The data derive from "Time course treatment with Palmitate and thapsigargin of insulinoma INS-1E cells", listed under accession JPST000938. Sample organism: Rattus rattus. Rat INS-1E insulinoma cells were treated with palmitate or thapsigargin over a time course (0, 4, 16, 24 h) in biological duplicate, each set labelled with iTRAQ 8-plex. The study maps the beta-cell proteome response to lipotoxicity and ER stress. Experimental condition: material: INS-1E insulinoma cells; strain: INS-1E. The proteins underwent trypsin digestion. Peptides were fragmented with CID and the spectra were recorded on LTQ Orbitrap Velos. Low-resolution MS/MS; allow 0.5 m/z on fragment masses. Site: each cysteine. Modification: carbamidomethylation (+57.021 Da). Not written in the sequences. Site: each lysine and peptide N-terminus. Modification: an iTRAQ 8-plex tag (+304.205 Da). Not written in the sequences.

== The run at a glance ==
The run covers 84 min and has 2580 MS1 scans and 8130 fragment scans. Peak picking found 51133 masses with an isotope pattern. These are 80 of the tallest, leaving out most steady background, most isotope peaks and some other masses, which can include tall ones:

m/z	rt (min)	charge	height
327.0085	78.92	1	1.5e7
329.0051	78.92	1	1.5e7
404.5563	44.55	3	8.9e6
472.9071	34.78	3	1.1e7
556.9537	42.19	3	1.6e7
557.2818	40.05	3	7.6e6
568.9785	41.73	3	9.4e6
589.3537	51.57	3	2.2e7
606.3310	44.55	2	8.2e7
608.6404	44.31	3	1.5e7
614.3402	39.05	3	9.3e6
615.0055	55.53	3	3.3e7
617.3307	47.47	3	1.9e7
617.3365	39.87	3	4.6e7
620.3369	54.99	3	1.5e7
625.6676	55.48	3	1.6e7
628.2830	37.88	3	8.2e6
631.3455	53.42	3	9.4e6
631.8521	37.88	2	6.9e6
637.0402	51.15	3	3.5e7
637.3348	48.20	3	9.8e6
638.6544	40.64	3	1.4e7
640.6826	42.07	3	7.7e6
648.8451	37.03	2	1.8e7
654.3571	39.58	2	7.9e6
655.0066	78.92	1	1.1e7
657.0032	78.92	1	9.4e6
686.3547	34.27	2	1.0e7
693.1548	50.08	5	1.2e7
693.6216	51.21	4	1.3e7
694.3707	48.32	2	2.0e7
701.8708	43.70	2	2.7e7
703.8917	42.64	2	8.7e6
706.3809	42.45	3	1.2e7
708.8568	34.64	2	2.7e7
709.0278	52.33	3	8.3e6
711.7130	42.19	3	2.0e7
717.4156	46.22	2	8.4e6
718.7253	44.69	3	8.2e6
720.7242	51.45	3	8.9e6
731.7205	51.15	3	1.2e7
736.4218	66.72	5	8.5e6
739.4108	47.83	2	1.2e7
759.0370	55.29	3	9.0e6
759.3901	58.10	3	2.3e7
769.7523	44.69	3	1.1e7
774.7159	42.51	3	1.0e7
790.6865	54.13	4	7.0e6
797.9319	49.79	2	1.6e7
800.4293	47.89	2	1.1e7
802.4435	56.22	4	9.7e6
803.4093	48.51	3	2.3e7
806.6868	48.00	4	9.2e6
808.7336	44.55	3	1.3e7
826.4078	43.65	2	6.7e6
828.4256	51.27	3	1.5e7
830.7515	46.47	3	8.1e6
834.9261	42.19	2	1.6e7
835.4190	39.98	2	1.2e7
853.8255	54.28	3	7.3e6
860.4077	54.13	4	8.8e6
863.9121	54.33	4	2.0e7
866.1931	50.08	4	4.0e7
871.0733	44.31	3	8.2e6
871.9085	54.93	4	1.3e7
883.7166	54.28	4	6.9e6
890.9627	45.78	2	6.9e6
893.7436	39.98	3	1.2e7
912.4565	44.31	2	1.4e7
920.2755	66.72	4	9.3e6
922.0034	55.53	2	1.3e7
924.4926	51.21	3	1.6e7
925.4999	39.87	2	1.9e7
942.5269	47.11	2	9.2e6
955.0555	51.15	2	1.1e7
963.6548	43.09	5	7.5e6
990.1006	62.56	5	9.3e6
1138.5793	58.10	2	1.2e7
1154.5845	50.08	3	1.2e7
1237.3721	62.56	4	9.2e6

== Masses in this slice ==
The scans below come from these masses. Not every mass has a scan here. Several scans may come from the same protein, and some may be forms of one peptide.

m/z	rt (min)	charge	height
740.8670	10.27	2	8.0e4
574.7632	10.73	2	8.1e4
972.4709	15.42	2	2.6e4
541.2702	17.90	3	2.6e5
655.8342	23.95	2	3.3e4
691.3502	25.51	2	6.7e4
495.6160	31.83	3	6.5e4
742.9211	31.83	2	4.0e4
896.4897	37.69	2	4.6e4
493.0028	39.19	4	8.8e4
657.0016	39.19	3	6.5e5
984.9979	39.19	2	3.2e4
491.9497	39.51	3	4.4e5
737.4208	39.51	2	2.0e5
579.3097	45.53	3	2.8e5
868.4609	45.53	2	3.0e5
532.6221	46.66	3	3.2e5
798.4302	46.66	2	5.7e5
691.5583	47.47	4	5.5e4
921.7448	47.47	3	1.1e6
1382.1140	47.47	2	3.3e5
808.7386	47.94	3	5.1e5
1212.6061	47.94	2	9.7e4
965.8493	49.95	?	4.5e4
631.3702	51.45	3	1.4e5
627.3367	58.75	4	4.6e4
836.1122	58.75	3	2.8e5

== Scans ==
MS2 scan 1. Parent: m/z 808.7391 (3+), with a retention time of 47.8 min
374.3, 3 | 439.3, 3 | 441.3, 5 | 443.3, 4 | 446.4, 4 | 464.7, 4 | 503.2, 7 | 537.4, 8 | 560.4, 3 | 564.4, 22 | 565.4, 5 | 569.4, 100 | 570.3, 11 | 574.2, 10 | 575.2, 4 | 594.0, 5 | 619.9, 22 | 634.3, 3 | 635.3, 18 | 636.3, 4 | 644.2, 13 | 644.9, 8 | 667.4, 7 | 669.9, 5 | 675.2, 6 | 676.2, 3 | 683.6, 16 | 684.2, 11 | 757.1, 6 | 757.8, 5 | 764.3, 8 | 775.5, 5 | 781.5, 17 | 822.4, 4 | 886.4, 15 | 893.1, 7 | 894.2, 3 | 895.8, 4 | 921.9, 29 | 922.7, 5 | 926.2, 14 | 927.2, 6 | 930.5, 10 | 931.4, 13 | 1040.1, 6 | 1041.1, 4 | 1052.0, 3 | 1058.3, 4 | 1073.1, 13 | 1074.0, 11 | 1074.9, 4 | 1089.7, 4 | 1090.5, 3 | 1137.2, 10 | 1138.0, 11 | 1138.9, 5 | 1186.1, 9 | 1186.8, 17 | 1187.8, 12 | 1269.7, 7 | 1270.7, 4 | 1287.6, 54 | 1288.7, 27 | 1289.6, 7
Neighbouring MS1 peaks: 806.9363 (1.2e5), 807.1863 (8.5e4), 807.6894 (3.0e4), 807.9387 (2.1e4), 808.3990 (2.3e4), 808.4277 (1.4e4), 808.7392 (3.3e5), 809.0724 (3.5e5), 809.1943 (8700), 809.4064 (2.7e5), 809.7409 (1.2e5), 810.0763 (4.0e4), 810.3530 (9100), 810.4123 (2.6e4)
Fragment assignments: 537.4 -> b6²⁺, 564.4 -> y2, 565.4 -> y2 iso1, 569.4 -> y7²⁺, 594.0 -> b7²⁺, 619.9 -> y8²⁺, 634.3 -> b3, 635.3 -> y3, 636.3 -> y3 iso1, 644.2 -> b8²⁺, 764.3 -> y4, 886.4 -> b12-H2O²⁺, 921.9 -> b13-H2O²⁺, 926.2 -> b5, 927.2 -> b5 iso1, 931.4 -> b13²⁺, 1287.6 -> b8, 1288.7 -> b8 iso1
Putative peptide: AEEYEFLTPM[Oxidation]EEAP[Oxidation]K
ID confidence: 85%
Also possible: AEEYEFLTP[Oxidation]MEEAP[Oxidation]K (5%)

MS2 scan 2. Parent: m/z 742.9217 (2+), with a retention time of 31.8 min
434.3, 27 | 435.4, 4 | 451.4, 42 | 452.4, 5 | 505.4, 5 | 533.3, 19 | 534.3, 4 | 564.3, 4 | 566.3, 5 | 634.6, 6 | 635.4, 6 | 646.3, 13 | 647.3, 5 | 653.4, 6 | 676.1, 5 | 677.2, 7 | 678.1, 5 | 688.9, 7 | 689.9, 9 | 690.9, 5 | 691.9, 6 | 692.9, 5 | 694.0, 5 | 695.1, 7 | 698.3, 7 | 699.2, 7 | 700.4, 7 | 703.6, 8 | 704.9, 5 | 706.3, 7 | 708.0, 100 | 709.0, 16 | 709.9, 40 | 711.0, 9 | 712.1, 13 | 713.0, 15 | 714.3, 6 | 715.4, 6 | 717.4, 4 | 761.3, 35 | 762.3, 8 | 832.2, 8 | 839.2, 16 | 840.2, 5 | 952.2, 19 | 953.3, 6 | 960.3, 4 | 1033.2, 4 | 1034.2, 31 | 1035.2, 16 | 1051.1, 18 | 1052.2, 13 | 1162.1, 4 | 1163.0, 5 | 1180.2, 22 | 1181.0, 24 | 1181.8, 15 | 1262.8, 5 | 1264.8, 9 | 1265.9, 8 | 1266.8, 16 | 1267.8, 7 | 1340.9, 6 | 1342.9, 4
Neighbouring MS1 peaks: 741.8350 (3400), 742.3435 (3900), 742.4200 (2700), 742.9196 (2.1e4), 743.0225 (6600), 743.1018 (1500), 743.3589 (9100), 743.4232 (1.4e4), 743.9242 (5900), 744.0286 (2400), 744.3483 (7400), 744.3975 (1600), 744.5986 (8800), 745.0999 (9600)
Fragment assignments: 434.3 -> b1 or y1-NH3, 451.4 -> y1, 452.4 -> y1 iso1, 533.3 -> b2, 534.3 -> b2 iso1, 566.3 -> y2, 646.3 -> b3, 647.3 -> b3 iso1, 653.4 -> y3, 706.3 -> y4-H2O, 761.3 -> b4, 762.3 -> b4 iso1, 832.2 -> b5, 839.2 -> y5, 840.2 -> y5 iso1, 952.2 -> y6, 953.3 -> y6 iso1, 1034.2 -> b7, 1035.2 -> b7 iso1
Putative peptide: EVLDASDK
ID confidence: 99%

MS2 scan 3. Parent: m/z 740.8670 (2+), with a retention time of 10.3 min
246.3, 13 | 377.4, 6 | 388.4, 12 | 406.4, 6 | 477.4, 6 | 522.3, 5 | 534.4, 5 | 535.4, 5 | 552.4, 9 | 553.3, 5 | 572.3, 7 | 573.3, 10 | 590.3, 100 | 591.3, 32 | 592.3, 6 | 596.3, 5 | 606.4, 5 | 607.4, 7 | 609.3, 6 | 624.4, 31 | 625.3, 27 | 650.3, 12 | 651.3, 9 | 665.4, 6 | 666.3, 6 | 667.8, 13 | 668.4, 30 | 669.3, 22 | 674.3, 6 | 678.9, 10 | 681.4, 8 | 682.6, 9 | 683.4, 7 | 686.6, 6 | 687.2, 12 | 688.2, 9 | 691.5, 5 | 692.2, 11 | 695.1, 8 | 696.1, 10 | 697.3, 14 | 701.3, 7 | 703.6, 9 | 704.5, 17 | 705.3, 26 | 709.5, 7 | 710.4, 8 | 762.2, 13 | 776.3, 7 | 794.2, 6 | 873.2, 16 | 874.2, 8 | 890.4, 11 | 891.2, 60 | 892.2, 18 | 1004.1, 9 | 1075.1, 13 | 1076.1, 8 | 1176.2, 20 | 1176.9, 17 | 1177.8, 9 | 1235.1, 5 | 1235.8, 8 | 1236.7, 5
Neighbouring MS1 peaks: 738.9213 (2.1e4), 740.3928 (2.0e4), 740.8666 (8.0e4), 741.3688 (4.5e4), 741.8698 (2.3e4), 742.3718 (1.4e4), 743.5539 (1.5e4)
Fragment assignments: 246.3 -> y2, 406.4 -> b1, 477.4 -> b2, 572.3 -> y6-H2O, 573.3 -> b3-H2O, 590.3 -> y6, 687.2 -> y7-H2O, 691.5 -> a4, 701.3 -> b4-H2O, 705.3 -> y7, 762.2 -> y8, 776.3 -> b5, 890.4 -> y9, 891.2 -> b6, 892.2 -> b6 iso1
Putative peptide: TANQGN[Deamidated]GTGEAR
ID confidence: 99%

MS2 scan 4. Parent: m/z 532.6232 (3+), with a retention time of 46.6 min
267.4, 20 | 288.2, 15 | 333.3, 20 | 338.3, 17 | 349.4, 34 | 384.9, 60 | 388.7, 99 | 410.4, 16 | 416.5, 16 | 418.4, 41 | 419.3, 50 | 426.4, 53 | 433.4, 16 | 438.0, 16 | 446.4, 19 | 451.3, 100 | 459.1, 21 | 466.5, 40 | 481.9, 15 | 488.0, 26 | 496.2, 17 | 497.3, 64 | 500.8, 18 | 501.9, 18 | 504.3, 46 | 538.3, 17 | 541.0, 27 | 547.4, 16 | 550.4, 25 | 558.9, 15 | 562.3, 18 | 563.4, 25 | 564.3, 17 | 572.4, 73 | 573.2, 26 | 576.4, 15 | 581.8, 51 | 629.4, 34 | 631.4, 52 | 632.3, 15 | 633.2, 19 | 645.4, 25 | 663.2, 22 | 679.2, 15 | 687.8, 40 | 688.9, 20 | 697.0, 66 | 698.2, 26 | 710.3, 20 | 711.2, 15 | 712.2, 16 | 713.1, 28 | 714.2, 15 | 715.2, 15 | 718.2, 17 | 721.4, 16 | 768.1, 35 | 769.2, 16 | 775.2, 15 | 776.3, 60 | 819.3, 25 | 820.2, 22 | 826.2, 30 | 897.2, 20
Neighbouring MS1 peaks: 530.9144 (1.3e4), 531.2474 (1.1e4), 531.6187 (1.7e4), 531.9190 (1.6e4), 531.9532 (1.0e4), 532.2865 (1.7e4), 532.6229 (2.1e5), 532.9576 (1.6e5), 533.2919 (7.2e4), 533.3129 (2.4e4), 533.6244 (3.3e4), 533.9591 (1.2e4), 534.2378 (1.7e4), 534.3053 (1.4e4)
Fragment assignments: 338.3 -> y2, 388.7 -> y6²⁺, 418.4 -> b1, 446.4 -> y7²⁺, 451.3 -> y3, 547.4 -> b2, 550.4 -> y4, 576.4 -> a3, 776.3 -> y6
Putative peptide: LEGTDPEVLYR
ID confidence: 99%

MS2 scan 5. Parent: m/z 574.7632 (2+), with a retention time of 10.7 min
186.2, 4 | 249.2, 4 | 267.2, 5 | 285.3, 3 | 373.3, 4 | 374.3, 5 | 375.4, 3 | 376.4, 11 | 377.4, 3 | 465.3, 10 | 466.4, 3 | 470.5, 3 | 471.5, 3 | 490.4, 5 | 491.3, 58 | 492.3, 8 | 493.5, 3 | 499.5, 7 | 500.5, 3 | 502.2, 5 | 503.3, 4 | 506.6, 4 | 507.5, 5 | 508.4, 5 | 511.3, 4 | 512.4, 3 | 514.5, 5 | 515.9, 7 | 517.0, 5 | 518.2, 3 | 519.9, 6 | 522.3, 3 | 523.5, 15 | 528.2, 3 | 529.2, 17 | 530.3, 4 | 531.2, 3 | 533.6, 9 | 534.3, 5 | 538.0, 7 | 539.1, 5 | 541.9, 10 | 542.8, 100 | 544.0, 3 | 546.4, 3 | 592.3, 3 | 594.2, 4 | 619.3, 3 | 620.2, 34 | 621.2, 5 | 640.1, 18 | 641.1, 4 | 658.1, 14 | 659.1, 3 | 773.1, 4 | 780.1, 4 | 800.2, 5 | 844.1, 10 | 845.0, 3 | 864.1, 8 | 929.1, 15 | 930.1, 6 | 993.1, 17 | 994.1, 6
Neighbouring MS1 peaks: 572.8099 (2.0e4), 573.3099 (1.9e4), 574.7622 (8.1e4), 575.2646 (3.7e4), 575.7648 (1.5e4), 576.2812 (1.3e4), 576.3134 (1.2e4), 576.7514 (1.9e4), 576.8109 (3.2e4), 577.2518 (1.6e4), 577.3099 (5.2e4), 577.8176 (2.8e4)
Fragment assignments: 376.4 -> b1, 377.4 -> b1 iso1, 491.3 -> b2, 492.3 -> b2 iso1, 529.2 -> y4, 530.3 -> y4 iso1, 592.3 -> a3, 620.2 -> b3, 621.2 -> b3 iso1, 640.1 -> y5-H2O, 641.1 -> y5-H2O iso1, 658.1 -> y5, 659.1 -> y5 iso1, 773.1 -> y6, 993.1 -> b6, 994.1 -> b6 iso1
Putative peptide: ADEPM[Oxidation]EH
ID confidence: 98%

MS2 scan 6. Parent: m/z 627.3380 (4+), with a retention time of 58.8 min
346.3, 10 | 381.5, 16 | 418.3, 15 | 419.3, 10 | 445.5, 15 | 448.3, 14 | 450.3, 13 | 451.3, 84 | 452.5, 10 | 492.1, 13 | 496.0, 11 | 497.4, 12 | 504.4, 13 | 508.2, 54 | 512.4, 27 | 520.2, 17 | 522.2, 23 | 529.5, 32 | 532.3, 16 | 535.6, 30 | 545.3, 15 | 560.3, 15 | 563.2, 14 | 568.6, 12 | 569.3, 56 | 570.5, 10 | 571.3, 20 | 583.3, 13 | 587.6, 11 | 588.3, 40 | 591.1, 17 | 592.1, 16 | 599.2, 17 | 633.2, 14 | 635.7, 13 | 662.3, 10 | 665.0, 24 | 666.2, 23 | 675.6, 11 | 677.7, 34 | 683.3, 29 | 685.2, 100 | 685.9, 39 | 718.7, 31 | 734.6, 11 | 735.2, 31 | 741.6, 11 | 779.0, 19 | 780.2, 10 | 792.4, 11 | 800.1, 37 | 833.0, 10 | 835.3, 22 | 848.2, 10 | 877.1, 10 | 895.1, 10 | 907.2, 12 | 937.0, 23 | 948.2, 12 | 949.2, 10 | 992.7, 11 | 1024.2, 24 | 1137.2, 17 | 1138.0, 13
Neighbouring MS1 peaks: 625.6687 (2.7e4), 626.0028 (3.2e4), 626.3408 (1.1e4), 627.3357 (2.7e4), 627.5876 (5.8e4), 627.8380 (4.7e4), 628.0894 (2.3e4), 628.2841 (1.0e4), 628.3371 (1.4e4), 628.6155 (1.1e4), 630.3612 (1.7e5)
Fragment assignments: 451.3 -> y1, 452.5 -> y1 iso1, 522.2 -> y2, 532.3 -> b2, 535.6 -> y6²⁺, 569.3 -> b7²⁺, 571.3 -> y7²⁺, 633.2 -> b3, 635.7 -> y8²⁺, 683.3 -> b9²⁺, 685.2 -> y9²⁺, 718.7 -> b10²⁺, 800.1 -> b11²⁺, 895.1 -> b5, 907.2 -> y5, 1024.2 -> b6
Putative peptide: NITFDELVEAYQEQAK
ID confidence: 99%

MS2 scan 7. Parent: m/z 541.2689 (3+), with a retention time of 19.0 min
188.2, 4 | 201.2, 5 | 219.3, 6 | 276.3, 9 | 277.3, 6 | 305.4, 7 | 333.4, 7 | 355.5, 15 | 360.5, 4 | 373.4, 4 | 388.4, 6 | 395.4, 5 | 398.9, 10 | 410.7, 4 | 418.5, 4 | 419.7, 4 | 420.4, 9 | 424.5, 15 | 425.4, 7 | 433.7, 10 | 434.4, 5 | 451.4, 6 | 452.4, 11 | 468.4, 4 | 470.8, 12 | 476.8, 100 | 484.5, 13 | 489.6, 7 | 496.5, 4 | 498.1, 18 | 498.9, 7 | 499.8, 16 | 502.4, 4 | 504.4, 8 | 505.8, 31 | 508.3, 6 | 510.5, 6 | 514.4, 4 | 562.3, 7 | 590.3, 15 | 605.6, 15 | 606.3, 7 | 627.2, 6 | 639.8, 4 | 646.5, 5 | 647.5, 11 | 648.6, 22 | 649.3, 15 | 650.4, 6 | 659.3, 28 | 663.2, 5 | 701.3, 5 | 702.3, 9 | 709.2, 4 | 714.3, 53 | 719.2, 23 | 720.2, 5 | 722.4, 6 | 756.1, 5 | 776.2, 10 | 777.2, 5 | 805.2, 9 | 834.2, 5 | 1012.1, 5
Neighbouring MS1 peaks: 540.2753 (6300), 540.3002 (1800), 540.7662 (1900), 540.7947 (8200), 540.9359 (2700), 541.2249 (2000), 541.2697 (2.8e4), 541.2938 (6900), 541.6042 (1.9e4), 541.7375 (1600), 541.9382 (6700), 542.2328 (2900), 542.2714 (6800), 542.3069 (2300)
Fragment assignments: no assignments
Putative peptide: no reliable match

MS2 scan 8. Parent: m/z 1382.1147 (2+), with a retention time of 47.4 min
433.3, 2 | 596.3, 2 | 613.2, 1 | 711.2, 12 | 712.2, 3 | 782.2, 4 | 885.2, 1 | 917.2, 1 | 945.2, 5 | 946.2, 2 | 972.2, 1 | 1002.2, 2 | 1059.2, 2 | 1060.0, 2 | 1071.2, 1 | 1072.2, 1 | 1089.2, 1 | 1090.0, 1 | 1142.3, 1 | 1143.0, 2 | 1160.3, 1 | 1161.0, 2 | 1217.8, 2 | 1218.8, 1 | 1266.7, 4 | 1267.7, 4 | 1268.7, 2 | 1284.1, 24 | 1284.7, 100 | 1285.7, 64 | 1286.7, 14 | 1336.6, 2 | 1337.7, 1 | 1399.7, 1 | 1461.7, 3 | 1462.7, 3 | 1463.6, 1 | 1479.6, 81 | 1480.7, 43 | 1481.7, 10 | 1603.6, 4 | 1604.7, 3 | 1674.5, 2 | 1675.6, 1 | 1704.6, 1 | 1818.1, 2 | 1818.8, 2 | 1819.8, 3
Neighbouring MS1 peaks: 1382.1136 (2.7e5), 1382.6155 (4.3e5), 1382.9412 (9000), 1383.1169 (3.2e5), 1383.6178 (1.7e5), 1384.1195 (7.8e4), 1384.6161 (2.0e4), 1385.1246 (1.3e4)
Fragment assignments: 613.2 -> y4, 711.2 -> b3, 712.2 -> b3 iso1, 782.2 -> b4, 945.2 -> b5, 946.2 -> b5 iso1, 1002.2 -> b6, 1217.8 -> b9, 1218.8 -> b9 iso1, 1266.7 -> y12-H2O, 1267.7 -> y12-H2O iso1, 1284.7 -> y12, 1285.7 -> y12 iso1, 1461.7 -> b11-H2O, 1462.7 -> b11-NH3, 1463.6 -> b11-NH3 iso1, 1479.6 -> b11, 1480.7 -> b11 iso1, 1603.6 -> y15, 1604.7 -> y15 iso1, 1818.8 -> y18, 1819.8 -> y18 iso1
Putative peptide: QYDAYGSAGFDPGASSSGQGYW[Dioxidation]R
ID confidence: 85%

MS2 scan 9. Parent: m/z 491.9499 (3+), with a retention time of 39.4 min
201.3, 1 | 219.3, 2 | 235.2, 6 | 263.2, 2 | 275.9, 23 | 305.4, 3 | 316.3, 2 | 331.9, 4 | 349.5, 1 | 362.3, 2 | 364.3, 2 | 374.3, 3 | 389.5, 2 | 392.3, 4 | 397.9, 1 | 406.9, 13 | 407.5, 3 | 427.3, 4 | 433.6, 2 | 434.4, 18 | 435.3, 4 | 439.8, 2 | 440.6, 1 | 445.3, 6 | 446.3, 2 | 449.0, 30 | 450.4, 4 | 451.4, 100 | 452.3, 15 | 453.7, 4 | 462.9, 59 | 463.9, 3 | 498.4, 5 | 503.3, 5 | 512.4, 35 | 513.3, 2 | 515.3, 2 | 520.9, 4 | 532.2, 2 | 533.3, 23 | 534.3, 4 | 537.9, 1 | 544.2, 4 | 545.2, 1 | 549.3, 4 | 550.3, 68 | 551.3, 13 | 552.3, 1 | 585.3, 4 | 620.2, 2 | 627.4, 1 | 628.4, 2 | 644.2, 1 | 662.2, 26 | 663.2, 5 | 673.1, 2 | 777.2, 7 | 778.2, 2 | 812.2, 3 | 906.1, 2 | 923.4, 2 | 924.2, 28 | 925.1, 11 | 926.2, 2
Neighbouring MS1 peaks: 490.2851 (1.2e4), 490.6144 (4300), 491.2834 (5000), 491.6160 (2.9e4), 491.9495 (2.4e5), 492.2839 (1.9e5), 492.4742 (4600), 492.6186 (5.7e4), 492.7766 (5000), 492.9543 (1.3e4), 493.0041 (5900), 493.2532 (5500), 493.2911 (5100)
Fragment assignments: 406.9 -> y4²⁺, 451.4 -> y1, 452.3 -> y1 iso1, 462.9 -> y5²⁺, 512.4 -> b6²⁺, 520.9 -> y6²⁺, 549.3 -> b2, 662.2 -> b3, 663.2 -> b3 iso1, 777.2 -> b4, 778.2 -> b4 iso1, 812.2 -> y4
Putative peptide: EDLDVFK
ID confidence: 85%
Also possible: EDLDFVK (10%)

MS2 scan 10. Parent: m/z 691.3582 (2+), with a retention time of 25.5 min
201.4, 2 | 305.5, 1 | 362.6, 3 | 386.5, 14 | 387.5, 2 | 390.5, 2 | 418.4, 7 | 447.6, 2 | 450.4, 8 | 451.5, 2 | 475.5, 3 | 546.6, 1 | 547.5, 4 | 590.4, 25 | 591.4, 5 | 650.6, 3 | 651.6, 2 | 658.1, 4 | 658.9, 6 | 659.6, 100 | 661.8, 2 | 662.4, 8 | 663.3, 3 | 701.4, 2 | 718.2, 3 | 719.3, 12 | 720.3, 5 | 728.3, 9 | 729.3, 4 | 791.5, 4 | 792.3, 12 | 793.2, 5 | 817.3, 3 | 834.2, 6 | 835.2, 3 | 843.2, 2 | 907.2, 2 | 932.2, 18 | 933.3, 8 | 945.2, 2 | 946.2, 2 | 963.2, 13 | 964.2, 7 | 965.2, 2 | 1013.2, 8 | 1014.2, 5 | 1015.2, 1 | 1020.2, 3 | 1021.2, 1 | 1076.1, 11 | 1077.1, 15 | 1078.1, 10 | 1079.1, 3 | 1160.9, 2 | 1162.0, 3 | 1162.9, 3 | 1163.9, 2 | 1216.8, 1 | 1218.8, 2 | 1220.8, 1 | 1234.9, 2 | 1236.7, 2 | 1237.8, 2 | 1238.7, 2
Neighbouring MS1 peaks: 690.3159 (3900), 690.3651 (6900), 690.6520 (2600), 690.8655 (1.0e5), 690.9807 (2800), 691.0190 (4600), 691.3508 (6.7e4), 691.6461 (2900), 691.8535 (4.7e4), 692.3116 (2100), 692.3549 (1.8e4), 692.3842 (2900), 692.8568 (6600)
Fragment assignments: 450.4 -> y4, 451.5 -> y4 iso1, 590.4 -> b3, 591.4 -> b3 iso1, 792.3 -> y8, 793.2 -> y8 iso1, 817.3 -> b6
Putative peptide: GLDGAVDM[Oxidation]GAR
ID confidence: 98%

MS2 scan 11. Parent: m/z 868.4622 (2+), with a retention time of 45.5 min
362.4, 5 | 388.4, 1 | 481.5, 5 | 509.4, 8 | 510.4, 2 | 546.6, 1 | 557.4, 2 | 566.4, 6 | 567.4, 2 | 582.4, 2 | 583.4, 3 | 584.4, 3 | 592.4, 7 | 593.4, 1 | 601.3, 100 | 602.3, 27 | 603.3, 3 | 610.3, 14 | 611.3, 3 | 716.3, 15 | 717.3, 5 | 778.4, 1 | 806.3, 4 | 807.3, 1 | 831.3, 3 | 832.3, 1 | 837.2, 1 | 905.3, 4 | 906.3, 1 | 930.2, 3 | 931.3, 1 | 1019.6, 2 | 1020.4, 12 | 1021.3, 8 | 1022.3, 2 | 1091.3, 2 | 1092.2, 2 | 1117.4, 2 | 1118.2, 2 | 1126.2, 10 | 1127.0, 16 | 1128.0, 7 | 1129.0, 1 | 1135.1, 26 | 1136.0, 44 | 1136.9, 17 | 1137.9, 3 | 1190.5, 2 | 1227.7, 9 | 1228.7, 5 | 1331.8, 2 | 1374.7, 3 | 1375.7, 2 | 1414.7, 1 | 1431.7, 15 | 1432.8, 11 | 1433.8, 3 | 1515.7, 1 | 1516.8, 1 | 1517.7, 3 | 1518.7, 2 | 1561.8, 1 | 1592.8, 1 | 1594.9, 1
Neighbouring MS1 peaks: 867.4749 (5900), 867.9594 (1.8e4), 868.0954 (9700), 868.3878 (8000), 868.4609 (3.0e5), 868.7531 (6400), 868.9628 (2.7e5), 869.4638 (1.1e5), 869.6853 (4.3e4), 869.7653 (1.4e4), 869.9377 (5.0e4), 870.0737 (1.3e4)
Fragment assignments: 362.4 -> b1, 481.5 -> a2, 509.4 -> b2, 510.4 -> b2 iso1, 582.4 -> a3, 583.4 -> y5-H2O, 584.4 -> y5-NH3, 592.4 -> b3-H2O, 593.4 -> b3-H2O iso1, 601.3 -> y5, 602.3 -> y5 iso1, 610.3 -> b3, 611.3 -> b3 iso1, 716.3 -> y6, 717.3 -> y6 iso1, 806.3 -> b5, 807.3 -> b5 iso1, 831.3 -> y7, 832.3 -> y7 iso1, 905.3 -> b6, 906.3 -> b6 iso1, 1020.4 -> b7, 1021.3 -> b7 iso1, 1227.7 -> y11, 1228.7 -> y11 iso1, 1374.7 -> y12, 1375.7 -> y12 iso1, 1561.8 -> b12
Putative peptide: GFTPVVDDPVTER
ID confidence: 99%

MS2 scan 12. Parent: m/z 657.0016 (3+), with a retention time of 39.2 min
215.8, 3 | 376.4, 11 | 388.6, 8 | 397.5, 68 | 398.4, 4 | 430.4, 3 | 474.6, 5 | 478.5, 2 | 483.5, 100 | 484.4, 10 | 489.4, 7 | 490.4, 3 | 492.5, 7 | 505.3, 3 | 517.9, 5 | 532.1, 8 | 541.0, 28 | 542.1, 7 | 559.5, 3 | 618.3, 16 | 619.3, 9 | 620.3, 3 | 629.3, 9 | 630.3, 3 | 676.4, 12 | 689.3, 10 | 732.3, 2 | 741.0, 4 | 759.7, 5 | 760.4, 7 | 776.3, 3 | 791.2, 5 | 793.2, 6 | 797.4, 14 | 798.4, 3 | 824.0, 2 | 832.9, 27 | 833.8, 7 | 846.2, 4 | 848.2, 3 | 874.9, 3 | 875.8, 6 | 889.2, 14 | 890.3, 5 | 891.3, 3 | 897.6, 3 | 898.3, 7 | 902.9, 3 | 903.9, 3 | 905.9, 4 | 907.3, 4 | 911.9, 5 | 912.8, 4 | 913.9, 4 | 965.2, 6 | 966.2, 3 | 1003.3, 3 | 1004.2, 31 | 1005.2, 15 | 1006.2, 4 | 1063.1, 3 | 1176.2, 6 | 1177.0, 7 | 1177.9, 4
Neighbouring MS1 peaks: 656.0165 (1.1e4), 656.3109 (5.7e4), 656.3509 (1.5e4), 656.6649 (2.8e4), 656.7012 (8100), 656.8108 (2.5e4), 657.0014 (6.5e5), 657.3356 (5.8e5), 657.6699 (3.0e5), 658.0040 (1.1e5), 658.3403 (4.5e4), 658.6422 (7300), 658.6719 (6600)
Fragment assignments: 376.4 -> b1, 397.5 -> y6²⁺, 483.5 -> y8²⁺, 489.4 -> b2, 490.4 -> b2 iso1, 541.0 -> y9²⁺, 618.3 -> b3, 629.3 -> y5-NH3, 630.3 -> y5-NH3 iso1, 676.4 -> y12²⁺, 689.3 -> b4, 741.0 -> y13²⁺, 760.4 -> b5, 797.4 -> y14²⁺, 889.2 -> b14-H2O²⁺ or b6, 1004.2 -> b7, 1005.2 -> b7 iso1
Putative peptide: AIEAAEN[Deamidated]GDFSEVRR
ID confidence: 98%

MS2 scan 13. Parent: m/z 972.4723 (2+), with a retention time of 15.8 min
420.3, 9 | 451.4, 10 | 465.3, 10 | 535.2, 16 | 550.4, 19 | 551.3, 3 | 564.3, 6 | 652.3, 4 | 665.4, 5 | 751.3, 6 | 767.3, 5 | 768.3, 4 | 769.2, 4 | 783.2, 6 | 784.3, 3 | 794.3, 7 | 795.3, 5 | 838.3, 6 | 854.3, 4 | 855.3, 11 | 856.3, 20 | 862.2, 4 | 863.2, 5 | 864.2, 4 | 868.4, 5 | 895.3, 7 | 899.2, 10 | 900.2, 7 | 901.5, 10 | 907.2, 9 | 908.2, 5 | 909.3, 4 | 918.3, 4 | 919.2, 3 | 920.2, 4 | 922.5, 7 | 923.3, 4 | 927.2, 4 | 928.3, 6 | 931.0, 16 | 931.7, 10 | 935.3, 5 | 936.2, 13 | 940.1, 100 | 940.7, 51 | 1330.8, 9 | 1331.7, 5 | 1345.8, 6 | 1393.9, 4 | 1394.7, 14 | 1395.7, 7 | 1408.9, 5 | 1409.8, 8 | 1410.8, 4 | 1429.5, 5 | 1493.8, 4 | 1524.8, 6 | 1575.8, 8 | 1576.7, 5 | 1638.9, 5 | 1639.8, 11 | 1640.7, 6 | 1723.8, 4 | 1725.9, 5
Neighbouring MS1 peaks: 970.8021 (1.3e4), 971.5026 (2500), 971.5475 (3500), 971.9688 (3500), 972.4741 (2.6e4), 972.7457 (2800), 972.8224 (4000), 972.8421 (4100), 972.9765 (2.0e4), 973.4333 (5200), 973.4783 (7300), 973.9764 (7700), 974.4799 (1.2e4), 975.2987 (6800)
Fragment assignments: 420.3 -> b1, 451.4 -> y1, 535.2 -> b2, 550.4 -> y2, 551.3 -> y2 iso1, 665.4 -> y3, 783.2 -> b4, 784.3 -> b4 iso1, 794.3 -> y4, 920.2 -> b5, 1394.7 -> b9, 1395.7 -> b9 iso1, 1409.8 -> y9, 1410.8 -> y9 iso1, 1493.8 -> b10, 1524.8 -> y10
Putative peptide: DDTM[Oxidation]HETEDVK
ID confidence: 90%

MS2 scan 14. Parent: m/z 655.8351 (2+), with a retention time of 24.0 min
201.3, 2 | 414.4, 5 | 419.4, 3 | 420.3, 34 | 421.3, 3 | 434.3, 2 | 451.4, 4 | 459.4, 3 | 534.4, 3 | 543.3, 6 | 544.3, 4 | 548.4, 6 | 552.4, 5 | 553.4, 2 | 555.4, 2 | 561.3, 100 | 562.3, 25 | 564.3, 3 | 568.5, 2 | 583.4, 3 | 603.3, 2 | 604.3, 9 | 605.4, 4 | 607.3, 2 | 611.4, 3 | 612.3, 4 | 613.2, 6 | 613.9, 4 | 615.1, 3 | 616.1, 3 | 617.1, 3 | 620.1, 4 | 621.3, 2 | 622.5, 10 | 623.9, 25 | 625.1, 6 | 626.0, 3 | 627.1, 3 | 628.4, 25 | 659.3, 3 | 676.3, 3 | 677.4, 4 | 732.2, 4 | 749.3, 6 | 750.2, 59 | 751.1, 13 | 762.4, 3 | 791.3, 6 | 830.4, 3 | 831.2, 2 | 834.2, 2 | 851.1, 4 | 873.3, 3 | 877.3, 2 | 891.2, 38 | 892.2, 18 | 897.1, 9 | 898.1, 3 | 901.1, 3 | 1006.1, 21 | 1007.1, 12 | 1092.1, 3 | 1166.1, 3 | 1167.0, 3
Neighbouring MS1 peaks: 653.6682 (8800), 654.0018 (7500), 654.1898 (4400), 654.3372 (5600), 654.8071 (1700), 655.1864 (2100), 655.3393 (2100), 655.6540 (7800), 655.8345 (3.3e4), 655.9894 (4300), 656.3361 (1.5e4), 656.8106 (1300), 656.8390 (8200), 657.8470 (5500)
Fragment assignments: 420.3 -> b1, 421.3 -> b1 iso1, 534.4 -> b3, 561.3 -> y5, 562.3 -> y5 iso1, 607.3 -> a4, 617.1 -> b4-H2O, 659.3 -> y6-NH3, 676.3 -> y6, 732.2 -> b5-H2O, 750.2 -> b5, 751.1 -> b5 iso1, 834.2 -> y8, 873.3 -> y9-H2O, 891.2 -> y9, 892.2 -> y9 iso1, 897.1 -> b6, 898.1 -> b6 iso1
Putative peptide: DGGTDFPAAR
ID confidence: 99%

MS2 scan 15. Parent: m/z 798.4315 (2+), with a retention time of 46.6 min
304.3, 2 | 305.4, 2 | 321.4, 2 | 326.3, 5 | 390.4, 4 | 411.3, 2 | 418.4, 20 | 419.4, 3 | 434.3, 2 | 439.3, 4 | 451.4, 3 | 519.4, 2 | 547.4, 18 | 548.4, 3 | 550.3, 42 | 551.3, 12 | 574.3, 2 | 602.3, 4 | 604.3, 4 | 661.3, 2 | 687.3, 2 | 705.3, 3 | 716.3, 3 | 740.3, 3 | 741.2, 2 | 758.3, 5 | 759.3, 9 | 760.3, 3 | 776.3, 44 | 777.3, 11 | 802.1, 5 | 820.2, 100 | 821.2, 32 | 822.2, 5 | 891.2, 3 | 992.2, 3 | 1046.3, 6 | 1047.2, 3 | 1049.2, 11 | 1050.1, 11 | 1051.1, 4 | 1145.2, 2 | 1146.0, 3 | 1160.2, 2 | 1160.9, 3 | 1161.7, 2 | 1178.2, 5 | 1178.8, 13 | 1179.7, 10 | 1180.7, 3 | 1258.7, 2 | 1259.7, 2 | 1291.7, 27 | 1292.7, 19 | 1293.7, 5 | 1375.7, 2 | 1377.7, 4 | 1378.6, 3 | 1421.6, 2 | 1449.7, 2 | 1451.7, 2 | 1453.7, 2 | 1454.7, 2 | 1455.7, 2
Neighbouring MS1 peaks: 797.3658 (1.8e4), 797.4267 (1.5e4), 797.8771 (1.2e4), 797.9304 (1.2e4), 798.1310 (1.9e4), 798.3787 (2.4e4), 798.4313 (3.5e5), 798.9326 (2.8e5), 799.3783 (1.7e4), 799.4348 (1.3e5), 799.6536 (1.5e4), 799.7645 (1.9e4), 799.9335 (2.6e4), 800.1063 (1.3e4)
Same neutral mass as scan 4, in a different charge state and at about the same time. Recurring here: scan 4's b1, b2, y3, y4 and y6.
Fragment assignments: 418.4 -> b1, 419.4 -> b1 iso1, 451.4 -> y3, 519.4 -> a2, 547.4 -> b2, 548.4 -> b2 iso1, 550.3 -> y4, 551.3 -> y4 iso1, 604.3 -> b3, 661.3 -> y5-H2O, 687.3 -> b4-H2O, 705.3 -> b4, 758.3 -> y6-H2O, 759.3 -> y6-NH3, 760.3 -> y6-NH3 iso1, 776.3 -> y6, 777.3 -> y6 iso1, 820.2 -> b5, 821.2 -> b5 iso1, 1046.3 -> b7, 1047.2 -> b7 iso1, 1049.2 -> y9, 1258.7 -> b9, 1259.7 -> b9 iso1, 1421.6 -> b10
Putative peptide: LEGTDPEVLYR
ID confidence: 99%

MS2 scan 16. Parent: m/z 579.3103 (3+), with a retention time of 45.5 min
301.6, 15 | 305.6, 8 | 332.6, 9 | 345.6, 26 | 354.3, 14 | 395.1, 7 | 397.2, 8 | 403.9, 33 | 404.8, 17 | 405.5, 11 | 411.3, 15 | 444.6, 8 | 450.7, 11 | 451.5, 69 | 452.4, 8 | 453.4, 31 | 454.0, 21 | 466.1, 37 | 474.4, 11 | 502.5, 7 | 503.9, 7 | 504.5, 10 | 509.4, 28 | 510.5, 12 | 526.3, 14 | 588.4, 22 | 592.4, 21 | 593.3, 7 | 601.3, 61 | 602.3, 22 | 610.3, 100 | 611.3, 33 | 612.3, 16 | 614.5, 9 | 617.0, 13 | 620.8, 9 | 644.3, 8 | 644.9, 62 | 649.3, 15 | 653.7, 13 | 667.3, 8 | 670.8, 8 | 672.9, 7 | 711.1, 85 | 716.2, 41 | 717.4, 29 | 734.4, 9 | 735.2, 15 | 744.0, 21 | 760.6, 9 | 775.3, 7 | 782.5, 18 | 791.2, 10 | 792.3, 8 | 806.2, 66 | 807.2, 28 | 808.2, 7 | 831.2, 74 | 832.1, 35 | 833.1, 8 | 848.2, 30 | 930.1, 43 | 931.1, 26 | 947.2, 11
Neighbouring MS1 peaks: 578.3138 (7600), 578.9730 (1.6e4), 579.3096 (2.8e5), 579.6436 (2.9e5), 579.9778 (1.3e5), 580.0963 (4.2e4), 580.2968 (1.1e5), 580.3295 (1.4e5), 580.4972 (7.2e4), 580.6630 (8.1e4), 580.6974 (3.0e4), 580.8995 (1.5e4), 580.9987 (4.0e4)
Same neutral mass as scan 11, at another charge and at about the same time. Recurring here: scan 11's b2, b3, b5, y5, y6 and y7.
Fragment assignments: 305.6 -> b3²⁺, 453.4 -> b6²⁺, 466.1 -> y8²⁺, 509.4 -> b2, 510.5 -> b2 iso1, 601.3 -> y5, 602.3 -> y5 iso1, 610.3 -> b3, 611.3 -> b3 iso1, 614.5 -> y11²⁺, 617.0 -> b9²⁺, 716.2 -> y6, 806.2 -> b5, 807.2 -> b5 iso1, 831.2 -> y7, 832.1 -> y7 iso1, 930.1 -> y8, 931.1 -> y8 iso1
Putative peptide: GFTPVVDDPVTER
ID confidence: 99%

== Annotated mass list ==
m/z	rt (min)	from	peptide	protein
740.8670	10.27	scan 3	TANQGN[Deamidated]GTGEAR	Hectd3
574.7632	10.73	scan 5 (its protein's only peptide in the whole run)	ADEPM[Oxidation]EH	Psma1 (rests on one peptide)
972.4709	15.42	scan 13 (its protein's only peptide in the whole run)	DDTM[Oxidation]HETEDVK	Uqcrb (rests on one peptide)
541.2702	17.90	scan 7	unknown	-
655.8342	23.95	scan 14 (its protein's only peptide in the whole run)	DGGTDFPAAR	Lrig1 (rests on one peptide)
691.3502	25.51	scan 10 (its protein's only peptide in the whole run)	GLDGAVDM[Oxidation]GAR	Aldh16a1 (rests on one peptide)
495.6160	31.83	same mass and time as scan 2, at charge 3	EVLDASDK	Prp4k
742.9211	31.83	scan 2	EVLDASDK	Prp4k
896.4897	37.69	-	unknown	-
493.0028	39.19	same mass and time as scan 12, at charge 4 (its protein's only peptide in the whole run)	AIEAAEN[Deamidated]GDFSEVRR	Selenoo (rests on one peptide)
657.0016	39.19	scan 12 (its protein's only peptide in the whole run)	AIEAAEN[Deamidated]GDFSEVRR	Selenoo (rests on one peptide)
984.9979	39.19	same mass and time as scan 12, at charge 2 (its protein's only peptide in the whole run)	AIEAAEN[Deamidated]GDFSEVRR	Selenoo (rests on one peptide)
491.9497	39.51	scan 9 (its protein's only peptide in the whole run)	EDLDVFK	Kat6b (rests on one peptide)
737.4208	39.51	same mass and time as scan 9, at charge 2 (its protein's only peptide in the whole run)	EDLDVFK	Kat6b (rests on one peptide)
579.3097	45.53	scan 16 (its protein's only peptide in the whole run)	GFTPVVDDPVTER	Nebl (rests on one peptide)
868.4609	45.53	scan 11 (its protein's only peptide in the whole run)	GFTPVVDDPVTER	Nebl (rests on one peptide)
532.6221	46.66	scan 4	LEGTDPEVLYR	Hectd3
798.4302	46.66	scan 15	LEGTDPEVLYR	Hectd3
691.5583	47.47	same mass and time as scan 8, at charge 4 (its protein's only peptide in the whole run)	QYDAYGSAGFDPGASSSGQGYW[Dioxidation]R	Dnaja3 (rests on one peptide)
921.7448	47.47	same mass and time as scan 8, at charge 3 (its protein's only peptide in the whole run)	QYDAYGSAGFDPGASSSGQGYW[Dioxidation]R	Dnaja3 (rests on one peptide)
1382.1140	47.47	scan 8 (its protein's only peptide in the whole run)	QYDAYGSAGFDPGASSSGQGYW[Dioxidation]R	Dnaja3 (rests on one peptide)
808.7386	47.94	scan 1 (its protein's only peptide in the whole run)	AEEYEFLTPM[Oxidation]EEAP[Oxidation]K (site uncertain)	Arhgdia (rests on one peptide)
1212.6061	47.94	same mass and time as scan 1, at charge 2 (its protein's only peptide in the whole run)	AEEYEFLTPM[Oxidation]EEAP[Oxidation]K (site uncertain)	Arhgdia (rests on one peptide)
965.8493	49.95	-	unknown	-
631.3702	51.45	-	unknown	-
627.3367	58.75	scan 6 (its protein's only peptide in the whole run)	NITFDELVEAYQEQAK	Mtr (rests on one peptide)
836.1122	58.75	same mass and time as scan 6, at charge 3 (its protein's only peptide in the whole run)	NITFDELVEAYQEQAK	Mtr (rests on one peptide)

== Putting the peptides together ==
- Scans 3, 4 and 15: 2 peptides of E3 ubiquitin-protein ligase HECTD3 (Hectd3, F1LVZ9, Rattus norvegicus). These scans cover residues 396-406 and 572-583 of its 861 residues.